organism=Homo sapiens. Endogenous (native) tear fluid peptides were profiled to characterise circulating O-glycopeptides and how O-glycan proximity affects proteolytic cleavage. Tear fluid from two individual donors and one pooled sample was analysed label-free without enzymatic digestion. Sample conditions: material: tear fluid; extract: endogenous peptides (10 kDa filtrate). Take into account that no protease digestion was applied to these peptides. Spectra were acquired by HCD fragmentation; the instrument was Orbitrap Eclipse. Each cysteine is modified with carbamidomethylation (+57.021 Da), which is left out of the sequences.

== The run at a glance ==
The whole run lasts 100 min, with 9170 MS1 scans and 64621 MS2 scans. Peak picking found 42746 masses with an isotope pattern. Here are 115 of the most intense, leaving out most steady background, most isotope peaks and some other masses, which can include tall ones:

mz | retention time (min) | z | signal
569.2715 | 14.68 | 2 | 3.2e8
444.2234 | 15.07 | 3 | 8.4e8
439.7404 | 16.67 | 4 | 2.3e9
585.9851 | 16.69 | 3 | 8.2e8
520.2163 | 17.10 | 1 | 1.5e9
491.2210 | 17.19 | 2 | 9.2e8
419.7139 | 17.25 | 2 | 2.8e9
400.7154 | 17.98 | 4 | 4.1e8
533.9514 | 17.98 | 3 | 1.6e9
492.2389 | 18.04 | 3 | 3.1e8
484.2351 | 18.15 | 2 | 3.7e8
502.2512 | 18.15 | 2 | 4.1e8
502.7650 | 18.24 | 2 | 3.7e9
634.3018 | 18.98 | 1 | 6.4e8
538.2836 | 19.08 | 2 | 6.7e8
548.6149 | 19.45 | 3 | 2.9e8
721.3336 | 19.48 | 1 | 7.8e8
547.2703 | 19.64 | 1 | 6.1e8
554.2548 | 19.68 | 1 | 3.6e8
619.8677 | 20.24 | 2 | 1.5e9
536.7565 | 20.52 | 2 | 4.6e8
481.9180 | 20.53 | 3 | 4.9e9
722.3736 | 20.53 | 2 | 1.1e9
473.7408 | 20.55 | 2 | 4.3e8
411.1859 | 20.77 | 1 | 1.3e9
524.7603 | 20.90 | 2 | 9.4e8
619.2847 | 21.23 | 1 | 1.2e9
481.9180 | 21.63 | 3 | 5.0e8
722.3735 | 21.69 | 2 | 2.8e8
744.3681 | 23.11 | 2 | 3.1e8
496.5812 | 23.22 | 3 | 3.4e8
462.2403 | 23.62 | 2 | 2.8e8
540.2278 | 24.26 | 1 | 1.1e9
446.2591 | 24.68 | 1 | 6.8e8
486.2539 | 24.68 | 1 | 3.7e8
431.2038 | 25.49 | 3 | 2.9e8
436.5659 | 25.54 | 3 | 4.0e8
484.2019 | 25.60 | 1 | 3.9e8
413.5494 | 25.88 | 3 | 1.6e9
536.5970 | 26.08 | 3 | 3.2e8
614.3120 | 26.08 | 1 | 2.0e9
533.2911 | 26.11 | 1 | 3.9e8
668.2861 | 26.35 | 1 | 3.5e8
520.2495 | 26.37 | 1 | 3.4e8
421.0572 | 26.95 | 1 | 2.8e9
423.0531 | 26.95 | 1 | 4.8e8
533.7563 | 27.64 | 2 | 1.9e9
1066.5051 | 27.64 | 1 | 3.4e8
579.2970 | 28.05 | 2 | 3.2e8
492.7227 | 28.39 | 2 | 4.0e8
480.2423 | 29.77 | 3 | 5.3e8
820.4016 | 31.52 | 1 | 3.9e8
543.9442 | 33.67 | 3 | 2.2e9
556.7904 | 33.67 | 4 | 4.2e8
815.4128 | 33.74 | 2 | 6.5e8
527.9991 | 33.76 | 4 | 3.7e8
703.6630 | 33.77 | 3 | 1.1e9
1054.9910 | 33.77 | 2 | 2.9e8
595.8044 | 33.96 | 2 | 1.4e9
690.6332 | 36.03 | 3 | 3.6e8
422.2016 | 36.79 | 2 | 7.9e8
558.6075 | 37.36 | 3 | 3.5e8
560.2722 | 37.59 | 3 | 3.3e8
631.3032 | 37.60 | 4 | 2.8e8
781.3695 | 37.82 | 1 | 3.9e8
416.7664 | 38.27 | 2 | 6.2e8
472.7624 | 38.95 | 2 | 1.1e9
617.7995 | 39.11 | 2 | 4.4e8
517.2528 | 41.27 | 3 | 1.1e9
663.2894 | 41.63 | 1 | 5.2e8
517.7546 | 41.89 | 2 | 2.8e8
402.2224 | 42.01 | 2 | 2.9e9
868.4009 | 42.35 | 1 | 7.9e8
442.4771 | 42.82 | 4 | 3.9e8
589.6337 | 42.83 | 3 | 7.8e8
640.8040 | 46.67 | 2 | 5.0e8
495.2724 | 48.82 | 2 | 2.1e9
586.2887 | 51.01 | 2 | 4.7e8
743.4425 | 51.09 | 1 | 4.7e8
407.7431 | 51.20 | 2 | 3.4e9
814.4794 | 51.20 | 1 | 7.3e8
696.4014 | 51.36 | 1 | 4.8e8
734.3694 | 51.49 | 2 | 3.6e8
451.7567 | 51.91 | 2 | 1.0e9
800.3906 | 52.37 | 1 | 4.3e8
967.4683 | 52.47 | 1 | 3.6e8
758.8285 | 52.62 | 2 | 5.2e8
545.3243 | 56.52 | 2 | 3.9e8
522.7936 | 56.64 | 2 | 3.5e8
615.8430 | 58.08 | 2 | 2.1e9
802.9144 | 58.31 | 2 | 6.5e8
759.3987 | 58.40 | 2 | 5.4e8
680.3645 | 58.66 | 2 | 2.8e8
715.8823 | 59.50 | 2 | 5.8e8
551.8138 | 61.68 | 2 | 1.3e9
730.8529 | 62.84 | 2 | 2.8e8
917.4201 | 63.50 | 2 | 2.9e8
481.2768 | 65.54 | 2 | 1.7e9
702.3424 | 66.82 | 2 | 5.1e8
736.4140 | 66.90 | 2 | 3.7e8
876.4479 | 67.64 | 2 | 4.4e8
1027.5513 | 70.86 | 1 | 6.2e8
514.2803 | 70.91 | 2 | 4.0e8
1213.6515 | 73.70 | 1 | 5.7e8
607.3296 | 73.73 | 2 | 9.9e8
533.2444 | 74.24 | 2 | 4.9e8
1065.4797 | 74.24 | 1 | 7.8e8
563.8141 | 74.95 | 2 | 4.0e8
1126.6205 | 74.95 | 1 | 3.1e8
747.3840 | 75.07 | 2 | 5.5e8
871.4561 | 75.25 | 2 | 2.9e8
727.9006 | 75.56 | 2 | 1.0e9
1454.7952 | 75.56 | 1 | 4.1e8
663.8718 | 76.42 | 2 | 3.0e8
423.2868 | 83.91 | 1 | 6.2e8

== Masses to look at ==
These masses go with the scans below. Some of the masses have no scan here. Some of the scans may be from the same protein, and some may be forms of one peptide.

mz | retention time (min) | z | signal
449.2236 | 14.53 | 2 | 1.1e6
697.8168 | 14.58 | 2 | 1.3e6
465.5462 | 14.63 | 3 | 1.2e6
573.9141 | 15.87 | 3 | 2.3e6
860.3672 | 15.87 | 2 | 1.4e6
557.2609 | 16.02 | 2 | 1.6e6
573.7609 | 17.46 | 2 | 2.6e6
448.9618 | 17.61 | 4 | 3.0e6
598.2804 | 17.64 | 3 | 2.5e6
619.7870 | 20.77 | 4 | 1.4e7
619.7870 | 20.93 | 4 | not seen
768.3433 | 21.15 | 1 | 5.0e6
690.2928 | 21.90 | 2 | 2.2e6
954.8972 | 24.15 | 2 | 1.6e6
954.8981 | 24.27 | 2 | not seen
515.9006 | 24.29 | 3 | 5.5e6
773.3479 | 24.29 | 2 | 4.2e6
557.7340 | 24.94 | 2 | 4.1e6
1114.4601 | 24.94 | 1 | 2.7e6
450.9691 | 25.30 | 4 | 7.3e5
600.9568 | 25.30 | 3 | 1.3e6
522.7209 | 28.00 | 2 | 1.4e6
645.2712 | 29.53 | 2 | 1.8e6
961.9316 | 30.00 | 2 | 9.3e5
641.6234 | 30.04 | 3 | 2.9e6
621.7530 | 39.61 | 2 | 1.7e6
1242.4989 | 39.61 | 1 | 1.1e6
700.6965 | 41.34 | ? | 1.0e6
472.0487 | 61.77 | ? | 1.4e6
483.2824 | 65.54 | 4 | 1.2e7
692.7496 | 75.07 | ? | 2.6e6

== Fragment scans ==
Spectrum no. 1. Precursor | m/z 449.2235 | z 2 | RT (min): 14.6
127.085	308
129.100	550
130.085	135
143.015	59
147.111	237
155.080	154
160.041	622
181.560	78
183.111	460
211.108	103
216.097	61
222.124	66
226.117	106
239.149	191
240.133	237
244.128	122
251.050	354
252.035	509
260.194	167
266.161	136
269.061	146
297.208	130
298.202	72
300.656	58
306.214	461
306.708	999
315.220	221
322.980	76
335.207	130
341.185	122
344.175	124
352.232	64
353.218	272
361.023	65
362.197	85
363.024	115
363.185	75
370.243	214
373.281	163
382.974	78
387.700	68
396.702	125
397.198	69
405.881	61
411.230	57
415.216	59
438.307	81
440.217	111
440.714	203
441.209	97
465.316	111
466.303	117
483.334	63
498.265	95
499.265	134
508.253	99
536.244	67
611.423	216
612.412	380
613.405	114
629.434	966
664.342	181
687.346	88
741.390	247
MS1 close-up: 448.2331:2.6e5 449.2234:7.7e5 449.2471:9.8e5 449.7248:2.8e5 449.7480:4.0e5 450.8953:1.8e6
What it could be: {"(-17.03)-QVSTHKQS": "99%"}
Source protein: Filaggrin (FLG, P20930), a common contaminant
What each peak is: a2 (183.11), b2 (211.11), y2-H2O (216.10), y5++ (300.66), y6++ (344.18), y3 (362.20), b7-H2O++ (387.70), b7++ (396.70), precursor-H2O++ (440.22), precursor-NH3++ (440.71), y4 (499.27), a5 (508.25), b5 (536.24), b6 (664.34), y6 (687.35)

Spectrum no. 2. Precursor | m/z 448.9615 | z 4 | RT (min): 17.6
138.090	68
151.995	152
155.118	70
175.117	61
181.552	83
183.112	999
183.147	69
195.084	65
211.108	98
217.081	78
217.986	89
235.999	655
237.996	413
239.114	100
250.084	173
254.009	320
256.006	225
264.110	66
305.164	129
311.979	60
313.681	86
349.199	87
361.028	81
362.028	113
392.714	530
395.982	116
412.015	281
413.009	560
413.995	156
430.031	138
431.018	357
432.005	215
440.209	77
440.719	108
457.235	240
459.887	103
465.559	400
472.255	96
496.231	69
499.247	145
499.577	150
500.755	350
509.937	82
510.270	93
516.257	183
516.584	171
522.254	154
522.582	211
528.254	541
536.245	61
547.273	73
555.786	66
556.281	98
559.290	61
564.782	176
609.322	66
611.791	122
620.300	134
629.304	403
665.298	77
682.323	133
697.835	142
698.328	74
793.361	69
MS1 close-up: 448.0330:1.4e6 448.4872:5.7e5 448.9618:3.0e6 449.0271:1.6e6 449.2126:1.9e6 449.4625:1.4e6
What it could be: {"(-17.03)-QVSTHEQSESAHGRTR": "99%"}
Source protein: Filaggrin (FLG, P20930), a common contaminant
What each peak is: y1 (175.12), a2 (183.11), b2 (211.11), int TH (239.11), y5-NH3++ (305.16), y5++ (313.68), y6++ (349.20), y7++ (392.71), y8++ (457.24), y12+++ (465.56), y4-NH3 (472.26), y13+++ (499.25), y13+++ M+1 (499.58), y9++ (500.76), y14+++ (528.25), b5 (536.25), y10-H2O++ (555.79), y10-NH3++ (556.28), y10++ (564.78), y5-NH3 (609.32), y11-H2O++ (620.30), y11++ (629.30), b6 (665.30), y12++ (697.84), b7 (793.36)

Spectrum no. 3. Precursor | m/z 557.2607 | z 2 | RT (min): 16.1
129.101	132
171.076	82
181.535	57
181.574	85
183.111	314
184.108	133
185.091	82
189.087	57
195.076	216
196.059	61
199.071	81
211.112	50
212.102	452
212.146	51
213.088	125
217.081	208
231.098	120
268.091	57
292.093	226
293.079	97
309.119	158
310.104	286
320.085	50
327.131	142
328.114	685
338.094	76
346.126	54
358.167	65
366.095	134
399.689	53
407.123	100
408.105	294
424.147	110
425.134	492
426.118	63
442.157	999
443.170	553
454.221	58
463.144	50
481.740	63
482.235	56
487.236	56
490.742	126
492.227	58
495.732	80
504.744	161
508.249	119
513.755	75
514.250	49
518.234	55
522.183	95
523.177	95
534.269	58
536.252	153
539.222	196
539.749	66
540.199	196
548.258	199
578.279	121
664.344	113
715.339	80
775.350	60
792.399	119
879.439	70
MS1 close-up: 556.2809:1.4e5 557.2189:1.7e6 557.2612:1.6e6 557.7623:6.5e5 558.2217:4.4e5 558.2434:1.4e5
Compared with scan 1, the neutral mass is about 216.07 Da heavier. Shared peaks include scan 1's b2, b5 and b6. Moved by the same mass, divided by the ion's charge: that scan's b7++ to 504.74 (b9++ here), y3 to 578.28 (y5 here), y4 to 715.34 (y6 here).
What it could be: {"(-17.03)-QVSTHKQSES": "95%"}
Source protein: Filaggrin (FLG, P20930), a common contaminant
What each peak is: a2 (183.11), b2 (211.11), y2-H2O (217.08), y6++ (358.17), y7-H2O++ (399.69), b9-H2O++ (495.73), b9++ (504.74), a5 (508.25), b5-H2O (518.23), b5 (536.25), precursor-H2O++ (548.26), y5 (578.28), b6 (664.34), y6 (715.34), b7 (792.40), b8 (879.44)

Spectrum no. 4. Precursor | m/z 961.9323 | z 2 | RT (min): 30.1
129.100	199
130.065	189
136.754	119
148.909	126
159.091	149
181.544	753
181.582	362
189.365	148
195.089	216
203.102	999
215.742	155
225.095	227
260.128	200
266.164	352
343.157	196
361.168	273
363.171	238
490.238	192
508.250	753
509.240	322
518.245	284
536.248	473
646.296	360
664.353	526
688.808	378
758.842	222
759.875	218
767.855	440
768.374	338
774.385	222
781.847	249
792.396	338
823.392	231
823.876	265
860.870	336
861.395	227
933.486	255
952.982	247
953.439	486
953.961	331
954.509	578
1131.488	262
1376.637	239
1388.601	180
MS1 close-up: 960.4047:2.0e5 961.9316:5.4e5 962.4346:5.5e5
Compared with scan 3, the neutral mass is about 809.34 Da heavier. The peaks in common include that scan's b5, b6 and b7.
What it could be: {"(-17.03)-QVSTHKQSESSHGWTGPS": "90%"}
Source protein: Filaggrin (FLG, P20930), a common contaminant
What each peak is: W immonium (159.09), y2 (203.10), y3 (260.13), y4-H2O (343.16), y4 (361.17), a5 (508.25), b5-H2O (518.25), b5 (536.25), b6 (664.35), b13++ (688.81), b7-H2O (774.39), b14++ (781.85), b7 (792.40), b15-NH3++ (823.88), precursor-NH3++ (953.44), y11 (1131.49), b13 (1376.64)

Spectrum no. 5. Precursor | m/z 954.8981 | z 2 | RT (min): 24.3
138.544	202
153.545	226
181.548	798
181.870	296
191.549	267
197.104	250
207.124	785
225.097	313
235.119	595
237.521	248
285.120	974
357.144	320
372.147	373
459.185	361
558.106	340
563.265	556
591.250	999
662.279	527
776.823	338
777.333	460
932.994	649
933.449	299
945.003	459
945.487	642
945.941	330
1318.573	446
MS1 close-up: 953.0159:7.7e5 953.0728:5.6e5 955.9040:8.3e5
What it could be: {"(-17.03)-QSGTPHAETSSGGQAASSHE": "90%"}
Source protein: Filaggrin (FLG, P20930), a common contaminant
What each peak is: y2 (285.12), b4 (357.14), y3 (372.15), y4 (459.19), b6 (591.25), b7 (662.28), y16++ (776.82), y14 (1318.57)

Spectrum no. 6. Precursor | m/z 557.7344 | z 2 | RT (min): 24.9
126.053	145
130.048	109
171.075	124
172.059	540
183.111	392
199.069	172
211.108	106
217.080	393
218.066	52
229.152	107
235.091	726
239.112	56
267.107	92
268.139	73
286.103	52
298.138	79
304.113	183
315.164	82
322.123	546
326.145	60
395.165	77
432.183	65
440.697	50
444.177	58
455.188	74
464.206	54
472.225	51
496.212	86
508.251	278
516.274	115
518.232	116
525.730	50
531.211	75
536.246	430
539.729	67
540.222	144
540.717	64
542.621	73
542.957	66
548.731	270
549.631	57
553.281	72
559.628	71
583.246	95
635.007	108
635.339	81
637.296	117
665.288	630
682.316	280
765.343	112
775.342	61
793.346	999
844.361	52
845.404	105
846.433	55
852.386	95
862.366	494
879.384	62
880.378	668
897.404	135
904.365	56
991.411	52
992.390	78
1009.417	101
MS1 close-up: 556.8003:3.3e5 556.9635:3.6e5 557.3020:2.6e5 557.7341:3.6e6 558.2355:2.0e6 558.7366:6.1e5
Relative to scan 2, the neutral mass is about 678.36 Da lighter. The peaks in common include scan 2's b2, b5, b6 and b7.
What it could be: {"(-17.03)-QVSTHEQSES": "99%"}
Source protein: Filaggrin (FLG, P20930), a common contaminant
What each peak is: a2 (183.11), b2 (211.11), y2-H2O (217.08), y2 (235.09), int TH (239.11), int HE (267.11), b3 (298.14), y3-H2O (304.11), y3 (322.12), int STH (326.15), int HEQ (395.17), b8-NH3++ (432.18), b8++ (440.70), y8-NH3++ (444.18), int STHE (455.19), b9-H2O++ (496.21), a5 (508.25), b5-H2O (518.23), b5 (536.25), precursor-H2O++ (548.73), a6 (637.30), b6 (665.29), b7-H2O (775.34), b7 (793.35), a8 (852.39), b8-H2O (862.37), b8 (880.38), y8 (904.37), b9-H2O (991.41), b9-NH3 (992.39), b9 (1009.42)

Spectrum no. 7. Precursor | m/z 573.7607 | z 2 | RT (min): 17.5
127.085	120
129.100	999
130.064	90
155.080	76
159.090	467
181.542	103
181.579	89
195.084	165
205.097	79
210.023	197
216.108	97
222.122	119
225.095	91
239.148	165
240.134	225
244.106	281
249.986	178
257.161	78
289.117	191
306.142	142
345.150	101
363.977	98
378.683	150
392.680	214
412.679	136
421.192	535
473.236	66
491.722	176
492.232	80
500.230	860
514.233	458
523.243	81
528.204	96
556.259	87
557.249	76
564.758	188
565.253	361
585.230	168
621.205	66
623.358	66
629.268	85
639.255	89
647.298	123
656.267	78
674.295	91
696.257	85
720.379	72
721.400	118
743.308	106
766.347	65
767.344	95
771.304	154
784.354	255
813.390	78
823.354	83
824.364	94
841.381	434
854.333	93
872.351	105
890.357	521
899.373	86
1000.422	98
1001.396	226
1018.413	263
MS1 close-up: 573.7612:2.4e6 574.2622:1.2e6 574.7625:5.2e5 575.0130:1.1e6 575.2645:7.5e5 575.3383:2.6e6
What it could be: {"KQSESSHGWT": "99%"}
Source protein: Filaggrin (FLG, P20930), a common contaminant
What each peak is: W immonium (159.09), b2-H2O (239.15), b2-NH3 (240.13), int GW (244.11), b2 (257.16), y2 (306.14), y3-H2O (345.15), b7++ (392.68), b8-NH3++ (412.68), b8++ (421.19), b4 (473.24), y4 (500.23), b9++ (514.23), precursor-H2O++ (564.76), precursor-NH3++ (565.25), b6 (647.30), y6-H2O (656.27), y6 (674.30), b7-H2O (766.35), b7-NH3 (767.34), b7 (784.35), b8-H2O (823.35), b8-NH3 (824.36), b8 (841.38), y8-H2O (872.35), y8 (890.36), y9-H2O (1000.42), y9-NH3 (1001.40), y9 (1018.41)

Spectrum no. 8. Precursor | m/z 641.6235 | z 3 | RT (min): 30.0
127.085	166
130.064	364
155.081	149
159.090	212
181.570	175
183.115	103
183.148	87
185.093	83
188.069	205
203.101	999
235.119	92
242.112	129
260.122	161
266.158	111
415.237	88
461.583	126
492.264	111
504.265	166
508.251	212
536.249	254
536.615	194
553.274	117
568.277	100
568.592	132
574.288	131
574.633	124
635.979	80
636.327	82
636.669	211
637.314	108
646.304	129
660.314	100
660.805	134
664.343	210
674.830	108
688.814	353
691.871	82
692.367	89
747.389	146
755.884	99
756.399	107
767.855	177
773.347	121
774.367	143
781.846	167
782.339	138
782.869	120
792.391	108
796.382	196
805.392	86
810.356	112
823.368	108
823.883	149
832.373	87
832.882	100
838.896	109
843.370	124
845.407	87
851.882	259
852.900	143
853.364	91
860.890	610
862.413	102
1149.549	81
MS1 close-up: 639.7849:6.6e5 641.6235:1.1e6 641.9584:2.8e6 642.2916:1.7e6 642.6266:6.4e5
Same neutral mass as scan 4, at another charge and at about the same time. Shared peaks include that scan's b5, b6, b7, b13++, b14++, y2 and y3.
What it could be: {"(-17.03)-QVSTHKQSESSHGWTGPS": "90%"}
Source protein: Filaggrin (FLG, P20930), a common contaminant
What each peak is: int GP-CO (127.09), int GP (155.08), W immonium (159.09), a2 (183.12), y2-H2O (185.09), y2 (203.10), y3-H2O (242.11), y3 (260.12), a5 (508.25), b5 (536.25), b12++ (660.31), b6 (664.34), b13++ (688.81), b14-NH3++ (773.35), b14++ (781.85), b7 (792.39), y8-H2O (810.36), b15-H2O++ (823.37), b15++ (832.37), b15++ M+1 (832.88), b16-H2O++ (851.88), b16++ (860.89), b8-NH3 (862.41)

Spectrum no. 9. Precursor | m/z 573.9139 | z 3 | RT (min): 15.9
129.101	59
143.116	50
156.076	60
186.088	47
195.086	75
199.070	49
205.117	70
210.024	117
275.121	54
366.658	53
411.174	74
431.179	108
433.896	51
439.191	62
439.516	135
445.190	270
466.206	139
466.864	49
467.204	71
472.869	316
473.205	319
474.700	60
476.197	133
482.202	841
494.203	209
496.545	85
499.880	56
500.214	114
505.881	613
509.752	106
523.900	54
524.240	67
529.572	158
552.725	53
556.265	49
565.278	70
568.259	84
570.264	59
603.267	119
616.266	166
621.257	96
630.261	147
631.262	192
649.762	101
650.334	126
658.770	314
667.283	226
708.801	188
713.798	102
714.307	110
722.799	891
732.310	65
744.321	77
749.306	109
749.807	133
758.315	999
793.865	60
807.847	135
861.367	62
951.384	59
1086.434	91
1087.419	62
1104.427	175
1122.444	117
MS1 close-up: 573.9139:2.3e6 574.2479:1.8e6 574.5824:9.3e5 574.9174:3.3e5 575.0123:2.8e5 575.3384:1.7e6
What it could be: {"(-17.03)-QSGTHHTESSSHGQAVS": "99%"}
Source protein: Filaggrin (FLG, P20930), a common contaminant
What each peak is: int GQ (186.09), int HG (195.09), b2 (199.07), y2 (205.12), b7++ (366.66), b8++ (431.18), a5 (466.21), b9++ (474.70), b5-H2O (476.20), b5 (494.20), b11-H2O++ (552.73), a6 (603.27), b12-H2O++ (621.26), b12++ (630.26), b6 (631.26), b13-H2O++ (649.76), b13++ (658.77), b14-H2O++ (713.80), b7-H2O (714.31), b14++ (722.80), b7 (732.31), b15-H2O++ (749.31), b15-NH3++ (749.81), b15++ (758.32), b16++ (807.85), b11-H2O (1104.43), b11 (1122.44)

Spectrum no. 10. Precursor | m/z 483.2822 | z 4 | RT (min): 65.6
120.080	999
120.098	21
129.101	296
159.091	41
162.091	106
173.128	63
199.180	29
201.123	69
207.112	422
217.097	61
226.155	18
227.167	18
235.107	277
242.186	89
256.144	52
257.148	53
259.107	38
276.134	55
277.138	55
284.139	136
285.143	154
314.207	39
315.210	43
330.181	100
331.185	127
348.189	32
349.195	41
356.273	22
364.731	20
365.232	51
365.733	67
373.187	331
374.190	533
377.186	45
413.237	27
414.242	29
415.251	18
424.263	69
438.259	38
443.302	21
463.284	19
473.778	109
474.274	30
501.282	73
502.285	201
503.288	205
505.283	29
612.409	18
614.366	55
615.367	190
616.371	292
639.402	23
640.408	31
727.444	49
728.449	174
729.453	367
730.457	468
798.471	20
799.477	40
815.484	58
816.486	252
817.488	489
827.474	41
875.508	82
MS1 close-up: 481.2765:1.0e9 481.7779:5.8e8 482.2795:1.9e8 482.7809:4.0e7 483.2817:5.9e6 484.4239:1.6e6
What it could be: unassigned

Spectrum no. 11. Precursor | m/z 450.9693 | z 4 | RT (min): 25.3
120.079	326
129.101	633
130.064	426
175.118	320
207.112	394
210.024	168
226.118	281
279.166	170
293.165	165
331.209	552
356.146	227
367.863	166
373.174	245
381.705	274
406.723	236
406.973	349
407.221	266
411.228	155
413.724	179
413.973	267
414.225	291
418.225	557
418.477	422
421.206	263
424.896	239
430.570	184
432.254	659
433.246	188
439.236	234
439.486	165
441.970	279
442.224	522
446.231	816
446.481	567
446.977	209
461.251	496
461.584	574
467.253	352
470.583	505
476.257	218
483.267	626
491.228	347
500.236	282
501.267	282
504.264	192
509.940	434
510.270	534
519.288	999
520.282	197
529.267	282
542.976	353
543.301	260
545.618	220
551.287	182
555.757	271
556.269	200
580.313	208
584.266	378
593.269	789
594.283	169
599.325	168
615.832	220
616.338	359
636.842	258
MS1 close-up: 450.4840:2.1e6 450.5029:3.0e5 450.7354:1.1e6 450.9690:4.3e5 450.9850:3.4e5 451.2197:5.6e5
What it could be: {"KQSESSHGWTGPSTGVR": "90%"}
Source protein: Filaggrin (FLG, P20930), a common contaminant
What each peak is: b2-H2O++ (120.08), y1 (175.12), y3 (331.21), y4 (432.25), y5 (519.29), b10-H2O++ (555.76), b11-H2O++ (584.27), b11++ (593.27), y6 (616.34)

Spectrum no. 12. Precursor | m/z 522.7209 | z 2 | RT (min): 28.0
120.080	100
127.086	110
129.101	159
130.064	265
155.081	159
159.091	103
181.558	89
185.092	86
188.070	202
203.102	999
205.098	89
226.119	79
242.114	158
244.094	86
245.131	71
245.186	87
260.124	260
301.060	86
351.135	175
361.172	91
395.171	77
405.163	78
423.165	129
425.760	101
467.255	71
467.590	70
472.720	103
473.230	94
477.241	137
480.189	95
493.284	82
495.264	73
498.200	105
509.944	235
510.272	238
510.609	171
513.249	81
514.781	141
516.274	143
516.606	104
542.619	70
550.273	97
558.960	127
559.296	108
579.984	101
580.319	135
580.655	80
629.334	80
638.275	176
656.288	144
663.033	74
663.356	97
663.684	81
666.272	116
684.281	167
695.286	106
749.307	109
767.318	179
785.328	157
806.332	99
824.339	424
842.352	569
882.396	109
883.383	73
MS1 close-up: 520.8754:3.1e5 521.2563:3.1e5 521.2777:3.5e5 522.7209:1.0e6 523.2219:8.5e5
Against scan 4, this peptide measures about 878.42 Da lighter. Recurring here: that scan's y2, y3 and y4.
What it could be: {"ESSHGWTGPS": "90%"}
Source protein: Filaggrin (FLG, P20930), a common contaminant
What each peak is: W immonium (159.09), y2-H2O (185.09), y2 (203.10), y3-H2O (242.11), y3 (260.12), y4 (361.17), b4-H2O (423.17), b5-H2O (480.19), b5 (498.20), a6 (656.29), b6-H2O (666.27), b6 (684.28), b7-H2O (767.32), b7 (785.33), b8-H2O (824.34), b8 (842.35)

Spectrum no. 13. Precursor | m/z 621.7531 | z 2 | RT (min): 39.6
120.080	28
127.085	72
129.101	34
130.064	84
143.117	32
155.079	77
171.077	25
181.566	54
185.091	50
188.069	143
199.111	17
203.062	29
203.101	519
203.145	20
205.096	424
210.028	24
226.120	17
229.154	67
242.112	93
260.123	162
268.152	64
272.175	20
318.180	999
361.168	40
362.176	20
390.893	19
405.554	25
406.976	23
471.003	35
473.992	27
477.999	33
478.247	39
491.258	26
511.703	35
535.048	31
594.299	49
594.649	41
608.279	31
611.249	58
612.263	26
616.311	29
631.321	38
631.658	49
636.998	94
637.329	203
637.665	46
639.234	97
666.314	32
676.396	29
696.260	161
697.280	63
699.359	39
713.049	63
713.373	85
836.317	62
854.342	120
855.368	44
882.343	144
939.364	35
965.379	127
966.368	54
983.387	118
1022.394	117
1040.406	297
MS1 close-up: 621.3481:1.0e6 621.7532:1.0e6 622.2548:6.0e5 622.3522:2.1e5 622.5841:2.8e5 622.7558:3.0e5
Compared with scan 4, this peptide measures about 680.36 Da lighter. The peaks in common include that scan's y2, y3 and y4.
What it could be: {"(-17.03)-QSESSHGWTGPS": "90%"}
Source protein: Filaggrin (FLG, P20930), a common contaminant
What each peak is: a2 (171.08), y2-H2O (185.09), y2 (203.10), y3-H2O (242.11), y3 (260.12), y4 (361.17), b10-H2O++ (511.70), b6 (639.23), b7 (696.26), a8 (854.34), b8 (882.34), b9-H2O (965.38), b9-NH3 (966.37), b9 (983.39), b10-H2O (1022.39), b10 (1040.41)

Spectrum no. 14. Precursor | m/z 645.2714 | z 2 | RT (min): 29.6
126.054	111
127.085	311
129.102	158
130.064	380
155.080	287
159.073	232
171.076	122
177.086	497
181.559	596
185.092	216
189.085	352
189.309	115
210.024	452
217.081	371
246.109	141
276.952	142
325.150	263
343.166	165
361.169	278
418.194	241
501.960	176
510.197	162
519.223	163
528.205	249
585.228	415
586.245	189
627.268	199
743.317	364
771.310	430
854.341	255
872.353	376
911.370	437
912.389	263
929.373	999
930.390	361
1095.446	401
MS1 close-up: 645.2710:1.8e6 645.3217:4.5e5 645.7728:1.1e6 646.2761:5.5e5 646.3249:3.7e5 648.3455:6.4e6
What it could be: {"SESSHGWTGPSTG": "99%"}
Source protein: Filaggrin (FLG, P20930), a common contaminant
What each peak is: int GP-CO (127.09), int GP (155.08), y2 (177.09), int PS (185.09), a2 (189.09), b2 (217.08), y3-H2O (246.11), y4-H2O (343.17), y4 (361.17), y5 (418.19), b5-H2O (510.20), b5 (528.21), b6 (585.23), b7 (771.31), b8-H2O (854.34), b8 (872.35), b9-H2O (911.37), b9 (929.37), b11-H2O (1095.45)

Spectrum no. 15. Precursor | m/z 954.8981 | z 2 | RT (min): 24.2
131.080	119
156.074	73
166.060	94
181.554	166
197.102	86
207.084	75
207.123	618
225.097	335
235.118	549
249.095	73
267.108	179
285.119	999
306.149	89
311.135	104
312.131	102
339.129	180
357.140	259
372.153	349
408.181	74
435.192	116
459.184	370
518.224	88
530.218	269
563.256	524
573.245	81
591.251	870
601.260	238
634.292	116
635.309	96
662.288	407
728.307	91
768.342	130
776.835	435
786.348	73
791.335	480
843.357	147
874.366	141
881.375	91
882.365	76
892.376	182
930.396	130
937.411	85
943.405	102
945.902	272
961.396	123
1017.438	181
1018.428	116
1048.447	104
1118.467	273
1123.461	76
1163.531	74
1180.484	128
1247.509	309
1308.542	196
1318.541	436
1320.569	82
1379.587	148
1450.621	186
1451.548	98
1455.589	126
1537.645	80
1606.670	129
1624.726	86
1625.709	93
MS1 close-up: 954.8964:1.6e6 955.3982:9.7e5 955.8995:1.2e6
The same precursor as scan 5 and at about the same time. The peaks in common include scan 5's b4, b6, b7, y2, y3, y4 and y16++.
What it could be: {"(-17.03)-QSGTPHAETSSGGQAASSHE": "99%"}
Source protein: Filaggrin (FLG, P20930), a common contaminant
What each peak is: int SH-CO (197.10), int PH-CO (207.12), int SH (225.10), int PH (235.12), y2-H2O (267.11), y2 (285.12), int SSH (312.13), b4-H2O (339.13), b4 (357.14), y3 (372.15), y4 (459.18), y5 (530.22), a6 (563.26), b6-H2O (573.25), b6 (591.25), y6 (601.26), a7 (634.29), b7 (662.29), y15++ (728.31), y16++ (776.84), y8 (786.35), b8 (791.34), y9 (843.36), b9-H2O (874.37), b19++ (881.38), b9 (892.38), y10 (930.40), precursor-H2O++ (945.90), b10-H2O (961.40), b11-H2O (1048.45), y12 (1118.47), b12 (1123.46), b13 (1180.48), y13 (1247.51), b14 (1308.54), y14 (1318.54), b15 (1379.59), b16 (1450.62), y15 (1455.59), b17 (1537.65), b18-H2O (1606.67)

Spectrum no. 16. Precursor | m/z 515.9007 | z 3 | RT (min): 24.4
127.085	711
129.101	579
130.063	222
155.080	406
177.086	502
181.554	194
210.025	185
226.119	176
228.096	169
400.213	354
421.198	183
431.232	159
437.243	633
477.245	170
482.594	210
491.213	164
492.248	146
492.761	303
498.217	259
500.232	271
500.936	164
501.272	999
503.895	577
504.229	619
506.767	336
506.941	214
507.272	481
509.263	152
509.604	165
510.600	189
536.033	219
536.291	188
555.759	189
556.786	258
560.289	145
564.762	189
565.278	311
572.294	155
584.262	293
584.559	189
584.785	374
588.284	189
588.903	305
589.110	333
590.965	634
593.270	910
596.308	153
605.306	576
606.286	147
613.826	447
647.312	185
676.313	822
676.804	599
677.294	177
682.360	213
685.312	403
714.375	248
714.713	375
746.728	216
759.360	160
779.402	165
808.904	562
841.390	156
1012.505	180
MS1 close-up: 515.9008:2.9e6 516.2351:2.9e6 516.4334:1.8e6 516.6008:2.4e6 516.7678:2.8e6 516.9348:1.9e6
Compared with scan 7, this peptide measures about 399.17 Da heavier. Shared peaks include that scan's b6, b8 and b8++.
What it could be: {"KQSESSHGWTGPSTG": "90%"}
Source protein: Filaggrin (FLG, P20930), a common contaminant
What each peak is: y2 (177.09), b8++ (421.20), b10-H2O++ (555.76), b10++ (564.76), b11-H2O++ (584.26), b11++ (593.27), b6 (647.31), b13-H2O++ (676.31), b13-NH3++ (676.80), b13++ (685.31), b8 (841.39)

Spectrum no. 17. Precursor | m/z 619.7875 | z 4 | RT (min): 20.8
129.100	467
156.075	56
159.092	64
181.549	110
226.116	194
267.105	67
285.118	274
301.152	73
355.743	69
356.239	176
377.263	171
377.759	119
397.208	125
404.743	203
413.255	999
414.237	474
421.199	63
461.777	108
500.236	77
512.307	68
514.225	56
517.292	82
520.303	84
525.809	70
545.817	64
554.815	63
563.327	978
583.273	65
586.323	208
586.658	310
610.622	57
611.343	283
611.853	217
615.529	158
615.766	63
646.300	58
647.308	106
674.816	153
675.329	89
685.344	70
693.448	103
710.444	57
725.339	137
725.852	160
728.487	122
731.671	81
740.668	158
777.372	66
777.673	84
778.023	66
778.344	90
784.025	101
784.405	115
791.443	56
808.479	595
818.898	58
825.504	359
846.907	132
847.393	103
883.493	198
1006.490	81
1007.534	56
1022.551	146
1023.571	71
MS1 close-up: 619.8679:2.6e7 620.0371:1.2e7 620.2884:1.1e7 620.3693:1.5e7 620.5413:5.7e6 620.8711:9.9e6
Against scan 7, this peptide measures about 1329.61 Da heavier. Recurring here: scan 7's b6, b8++ and b9++.
What it could be: {"KQSESSHGWTGPSTGVRQGSHHE": "90%"}
Source protein: Filaggrin (FLG, P20930), a common contaminant
What each peak is: W immonium (159.09), y2-H2O (267.11), y2 (285.12), b8++ (421.20), b9++ (514.23), y17+++ (610.62), precursor-NH3++++ (615.53), y12++ (646.30), b6 (647.31), y13++ (674.82), y14++ (725.34), y21+++ (740.67), y16++ (846.91), y9 (1006.49)

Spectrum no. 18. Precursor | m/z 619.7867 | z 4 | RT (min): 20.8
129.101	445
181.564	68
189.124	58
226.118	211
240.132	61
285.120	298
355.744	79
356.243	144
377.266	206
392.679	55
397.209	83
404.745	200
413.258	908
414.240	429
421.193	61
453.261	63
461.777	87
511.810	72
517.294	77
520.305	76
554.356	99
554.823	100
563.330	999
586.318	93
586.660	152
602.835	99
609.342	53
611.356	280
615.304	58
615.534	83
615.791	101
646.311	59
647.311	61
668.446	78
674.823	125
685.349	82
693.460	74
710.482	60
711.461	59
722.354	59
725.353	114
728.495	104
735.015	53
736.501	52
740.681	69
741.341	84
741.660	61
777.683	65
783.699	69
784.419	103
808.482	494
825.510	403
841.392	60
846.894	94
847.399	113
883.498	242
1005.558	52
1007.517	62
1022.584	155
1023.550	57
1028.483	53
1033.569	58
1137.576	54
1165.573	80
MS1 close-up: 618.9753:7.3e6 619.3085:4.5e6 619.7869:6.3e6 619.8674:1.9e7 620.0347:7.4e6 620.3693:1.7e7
The same precursor as scan 17 and at about the same time. Shared peaks include scan 17's b6, b8++, y2, y12++, y13++, y14++ and y16++.
What it could be: {"KQSESSHGWTGPSTGVRQGSHHE": "90%"}
Source protein: Filaggrin (FLG, P20930), a common contaminant
What each peak is: b2-NH3 (240.13), y2 (285.12), b7++ (392.68), b8++ (421.19), precursor-NH3++++ (615.53), y12++ (646.31), b6 (647.31), y13++ (674.82), y14++ (725.35), b8 (841.39), y16++ (846.89), y16++ M+1 (847.40)

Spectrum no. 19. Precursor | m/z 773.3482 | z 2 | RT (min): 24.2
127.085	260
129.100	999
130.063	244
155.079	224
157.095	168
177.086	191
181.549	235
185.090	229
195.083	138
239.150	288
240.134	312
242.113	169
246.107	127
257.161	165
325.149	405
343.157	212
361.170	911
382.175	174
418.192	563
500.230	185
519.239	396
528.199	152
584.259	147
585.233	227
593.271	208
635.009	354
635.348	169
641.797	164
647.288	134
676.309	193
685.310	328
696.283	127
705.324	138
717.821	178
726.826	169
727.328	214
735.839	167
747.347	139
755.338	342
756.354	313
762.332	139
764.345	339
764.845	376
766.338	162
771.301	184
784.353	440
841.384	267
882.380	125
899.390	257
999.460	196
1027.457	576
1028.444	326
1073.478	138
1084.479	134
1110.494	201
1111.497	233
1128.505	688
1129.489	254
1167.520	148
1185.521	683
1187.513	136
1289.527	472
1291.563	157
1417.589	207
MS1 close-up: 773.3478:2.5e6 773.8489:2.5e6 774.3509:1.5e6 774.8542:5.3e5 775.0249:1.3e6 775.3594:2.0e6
The same neutral mass as scan 16, in a different charge state and at about the same time. Shared peaks include scan 16's b8, b11++, b13++ and y2.
What it could be: {"KQSESSHGWTGPSTG": "99%"}
Source protein: Filaggrin (FLG, P20930), a common contaminant
What each peak is: int GP-CO (127.09), int GP (155.08), int PS-CO (157.10), y2 (177.09), int PS (185.09), b2-H2O (239.15), b2-NH3 (240.13), int GPS (242.11), y3-H2O (246.11), b2 (257.16), y4-H2O (343.16), y4 (361.17), y5 (418.19), y6 (519.24), b11-H2O++ (584.26), b11++ (593.27), b12++ (641.80), b6 (647.29), b13-H2O++ (676.31), b13++ (685.31), y7 (705.32), b14-H2O++ (726.83), b14-NH3++ (727.33), b14++ (735.84), y8 (762.33), precursor-H2O++ (764.35), precursor-NH3++ (764.85), b7-H2O (766.34), b7 (784.35), b8 (841.38), y9 (899.39), a9 (999.46), b9 (1027.46), y11 (1073.48), b10-H2O (1110.49), b10-NH3 (1111.50), b10 (1128.51), b11-H2O (1167.52), b11 (1185.52), y13 (1289.53), y14 (1417.59)

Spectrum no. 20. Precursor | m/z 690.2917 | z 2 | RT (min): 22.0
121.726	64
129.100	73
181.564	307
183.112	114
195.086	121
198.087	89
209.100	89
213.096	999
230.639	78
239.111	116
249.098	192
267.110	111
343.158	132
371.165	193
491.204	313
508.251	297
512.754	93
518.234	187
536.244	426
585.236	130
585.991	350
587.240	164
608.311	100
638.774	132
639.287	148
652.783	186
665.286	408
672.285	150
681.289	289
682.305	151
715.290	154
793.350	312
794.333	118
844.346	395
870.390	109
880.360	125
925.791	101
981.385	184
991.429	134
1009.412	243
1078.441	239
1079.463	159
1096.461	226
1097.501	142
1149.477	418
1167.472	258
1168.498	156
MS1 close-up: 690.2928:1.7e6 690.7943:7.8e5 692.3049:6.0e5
Compared with scan 6, the neutral mass is about 265.11 Da heavier. Shared peaks include that scan's b5, b6, b7 and b9. Shifted by that mass: scan 6's y3 to 587.24 (y6 here).
What it could be: {"(-17.03)-QVSTHEQSESAHG": "99%"}
Source protein: Filaggrin (FLG, P20930), a common contaminant
What each peak is: a2 (183.11), y2-H2O (195.09), y2 (213.10), int TH (239.11), int HE-H2O (249.10), int HE (267.11), y4 (371.17), y9++ (491.20), a5 (508.25), b5-H2O (518.23), b5 (536.24), y11++ (585.24), y6 (587.24), b12++ (652.78), b6 (665.29), precursor-H2O++ (681.29), y7 (715.29), b7 (793.35), y8 (844.35), y9 (981.39), b9-H2O (991.43), b9 (1009.41), b10-H2O (1078.44), b10 (1096.46), b11-H2O (1149.48), b11 (1167.47)

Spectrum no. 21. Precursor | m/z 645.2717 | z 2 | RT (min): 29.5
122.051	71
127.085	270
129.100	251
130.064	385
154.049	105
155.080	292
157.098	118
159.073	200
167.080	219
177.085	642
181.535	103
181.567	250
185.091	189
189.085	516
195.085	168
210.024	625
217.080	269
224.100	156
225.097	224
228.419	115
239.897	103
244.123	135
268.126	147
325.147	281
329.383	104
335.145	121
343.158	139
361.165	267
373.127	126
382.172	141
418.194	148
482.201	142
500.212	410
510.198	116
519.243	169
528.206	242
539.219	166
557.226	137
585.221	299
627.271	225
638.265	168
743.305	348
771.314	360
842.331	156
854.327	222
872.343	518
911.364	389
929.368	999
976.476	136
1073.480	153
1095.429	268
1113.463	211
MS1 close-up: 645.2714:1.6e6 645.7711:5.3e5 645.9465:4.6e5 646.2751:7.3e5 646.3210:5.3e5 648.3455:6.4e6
Same precursor as scan 14 and at about the same time. Shared peaks include scan 14's b5, b6, b7, b8, b9, y2, y4 and y5.
What it could be: {"SESSHGWTGPSTG": "99%"}
Source protein: Filaggrin (FLG, P20930), a common contaminant
What each peak is: int GP-CO (127.09), int GP (155.08), int PS-CO (157.10), y2-H2O (159.07), int PS-H2O (167.08), y2 (177.09), int PS (185.09), a2 (189.09), int HG (195.09), b2 (217.08), int SH (225.10), y4-H2O (343.16), y4 (361.17), b4-H2O (373.13), y5 (418.19), b5-H2O (510.20), y6 (519.24), b5 (528.21), b11++ (557.23), b6 (585.22), a7 (743.31), b7 (771.31), b8-H2O (854.33), b8 (872.34), b9-H2O (911.36), b9 (929.37), y11 (1073.48), b11-H2O (1095.43), b11 (1113.46)

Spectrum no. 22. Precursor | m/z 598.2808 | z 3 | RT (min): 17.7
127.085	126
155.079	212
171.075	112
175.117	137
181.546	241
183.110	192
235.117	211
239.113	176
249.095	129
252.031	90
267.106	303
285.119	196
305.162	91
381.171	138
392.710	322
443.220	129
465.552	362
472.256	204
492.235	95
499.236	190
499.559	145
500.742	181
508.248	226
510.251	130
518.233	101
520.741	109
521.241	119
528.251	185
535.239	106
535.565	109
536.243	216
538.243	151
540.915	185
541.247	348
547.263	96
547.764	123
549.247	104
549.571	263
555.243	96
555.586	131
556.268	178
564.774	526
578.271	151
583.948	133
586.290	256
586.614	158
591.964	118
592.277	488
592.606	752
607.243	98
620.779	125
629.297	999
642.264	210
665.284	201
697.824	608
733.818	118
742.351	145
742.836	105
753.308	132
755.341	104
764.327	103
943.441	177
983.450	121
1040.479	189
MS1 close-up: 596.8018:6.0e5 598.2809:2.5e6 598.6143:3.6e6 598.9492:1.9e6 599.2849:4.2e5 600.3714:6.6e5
The same neutral mass as scan 2, at another charge and at about the same time. Recurring here: that scan's b6, y1, y7++, y9++, y10++, y11++, y12++ and y13+++.
What it could be: {"(-17.03)-QVSTHEQSESAHGRTR": "90%"}
Source protein: Filaggrin (FLG, P20930), a common contaminant
What each peak is: y1 (175.12), a2 (183.11), int TH (239.11), int HE-H2O (249.10), int HE (267.11), y5-NH3++ (305.16), b4-H2O (381.17), y7++ (392.71), y4-NH3 (472.26), y9-NH3++ (492.24), y13+++ (499.24), y9++ (500.74), a5 (508.25), b5-H2O (518.23), b5 (536.24), y10++ (564.77), precursor-H2O+++ (592.28), precursor-NH3+++ (592.61), y11-NH3++ (620.78), y11++ (629.30), b6 (665.28), y12++ (697.82), y9-NH3 (983.45)

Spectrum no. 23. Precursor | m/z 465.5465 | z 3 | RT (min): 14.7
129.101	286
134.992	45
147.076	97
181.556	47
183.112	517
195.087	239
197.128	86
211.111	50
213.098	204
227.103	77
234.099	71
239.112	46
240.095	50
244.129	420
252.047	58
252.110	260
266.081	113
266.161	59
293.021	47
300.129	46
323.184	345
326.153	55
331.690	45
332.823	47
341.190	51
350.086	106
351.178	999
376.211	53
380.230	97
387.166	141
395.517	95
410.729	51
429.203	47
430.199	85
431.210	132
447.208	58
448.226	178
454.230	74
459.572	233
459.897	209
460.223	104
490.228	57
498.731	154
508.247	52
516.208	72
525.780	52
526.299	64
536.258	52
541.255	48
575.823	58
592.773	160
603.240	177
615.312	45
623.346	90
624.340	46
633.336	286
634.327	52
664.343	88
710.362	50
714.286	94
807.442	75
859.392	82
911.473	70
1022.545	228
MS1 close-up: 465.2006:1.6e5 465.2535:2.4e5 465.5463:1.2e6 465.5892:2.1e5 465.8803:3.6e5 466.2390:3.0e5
Compared with scan 3, this peptide measures about 281.11 Da heavier. Recurring here: that scan's b2 and b6. Shifted by that mass, divided by the ion's charge: that scan's y5 to 859.39 (y8 here), y6++ to 498.73 (y9++ here).
What it could be: {"(-17.03)-QVSTHKQSESSHG": "99%"}
Source protein: Filaggrin (FLG, P20930), a common contaminant
What each peak is: a2 (183.11), y2-H2O (195.09), b2 (211.11), y2 (213.10), y3 (300.13), y4 (387.17), y11+++ (395.52), y8++ (430.20), b8-H2O++ (431.21), y9++ (498.73), y5 (516.21), y11++ (592.77), y6 (603.24), b6 (664.34), y8 (859.39)

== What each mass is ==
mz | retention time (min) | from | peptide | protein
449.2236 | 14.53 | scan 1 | (-17.03)-QVSTHKQS | FLG, a contaminant
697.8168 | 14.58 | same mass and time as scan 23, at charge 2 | (-17.03)-QVSTHKQSESSHG | FLG, a contaminant
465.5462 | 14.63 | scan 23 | (-17.03)-QVSTHKQSESSHG | FLG, a contaminant
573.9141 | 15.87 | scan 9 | (-17.03)-QSGTHHTESSSHGQAVS | FLG, a contaminant
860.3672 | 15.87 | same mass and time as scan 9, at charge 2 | (-17.03)-QSGTHHTESSSHGQAVS | FLG, a contaminant
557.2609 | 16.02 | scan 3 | (-17.03)-QVSTHKQSES | FLG, a contaminant
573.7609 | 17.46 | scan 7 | KQSESSHGWT | FLG, a contaminant
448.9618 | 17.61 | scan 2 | (-17.03)-QVSTHEQSESAHGRTR | FLG, a contaminant
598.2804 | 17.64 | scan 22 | (-17.03)-QVSTHEQSESAHGRTR | FLG, a contaminant
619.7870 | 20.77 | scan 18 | KQSESSHGWTGPSTGVRQGSHHE | FLG, a contaminant
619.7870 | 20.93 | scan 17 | KQSESSHGWTGPSTGVRQGSHHE | FLG, a contaminant
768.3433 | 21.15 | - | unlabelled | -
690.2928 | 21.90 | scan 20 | (-17.03)-QVSTHEQSESAHG | FLG, a contaminant
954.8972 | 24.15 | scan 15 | (-17.03)-QSGTPHAETSSGGQAASSHE | FLG, a contaminant
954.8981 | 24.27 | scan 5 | (-17.03)-QSGTPHAETSSGGQAASSHE | FLG, a contaminant
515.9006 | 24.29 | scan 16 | KQSESSHGWTGPSTG | FLG, a contaminant
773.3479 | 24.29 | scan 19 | KQSESSHGWTGPSTG | FLG, a contaminant
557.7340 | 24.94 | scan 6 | (-17.03)-QVSTHEQSES | FLG, a contaminant
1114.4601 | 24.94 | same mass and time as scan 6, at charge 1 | (-17.03)-QVSTHEQSES | FLG, a contaminant
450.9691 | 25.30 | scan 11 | KQSESSHGWTGPSTGVR | FLG, a contaminant
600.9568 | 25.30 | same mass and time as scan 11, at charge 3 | KQSESSHGWTGPSTGVR | FLG, a contaminant
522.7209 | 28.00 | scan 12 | ESSHGWTGPS | FLG, a contaminant
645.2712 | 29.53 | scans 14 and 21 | SESSHGWTGPSTG | FLG, a contaminant
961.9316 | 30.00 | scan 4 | (-17.03)-QVSTHKQSESSHGWTGPS | FLG, a contaminant
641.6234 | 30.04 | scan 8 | (-17.03)-QVSTHKQSESSHGWTGPS | FLG, a contaminant
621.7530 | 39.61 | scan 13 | (-17.03)-QSESSHGWTGPS | FLG, a contaminant
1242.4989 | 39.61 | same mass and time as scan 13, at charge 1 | (-17.03)-QSESSHGWTGPS | FLG, a contaminant
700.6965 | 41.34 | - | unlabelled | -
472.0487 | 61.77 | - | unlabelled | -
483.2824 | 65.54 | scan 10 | unlabelled | -
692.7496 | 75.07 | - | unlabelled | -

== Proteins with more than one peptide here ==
- Scans 1, 2, 3, 4, 5, 6, 7, 8, 9, 11, 12, 13, 14, 15, 16, 17, 18, 19, 20, 21, 22 and 23: 16 peptides of Filaggrin (FLG, P20930), a common contaminant. These scans cover residues 796-823, 1004-1023, 1120-1135 and 1328-1344 of its 4061 residues.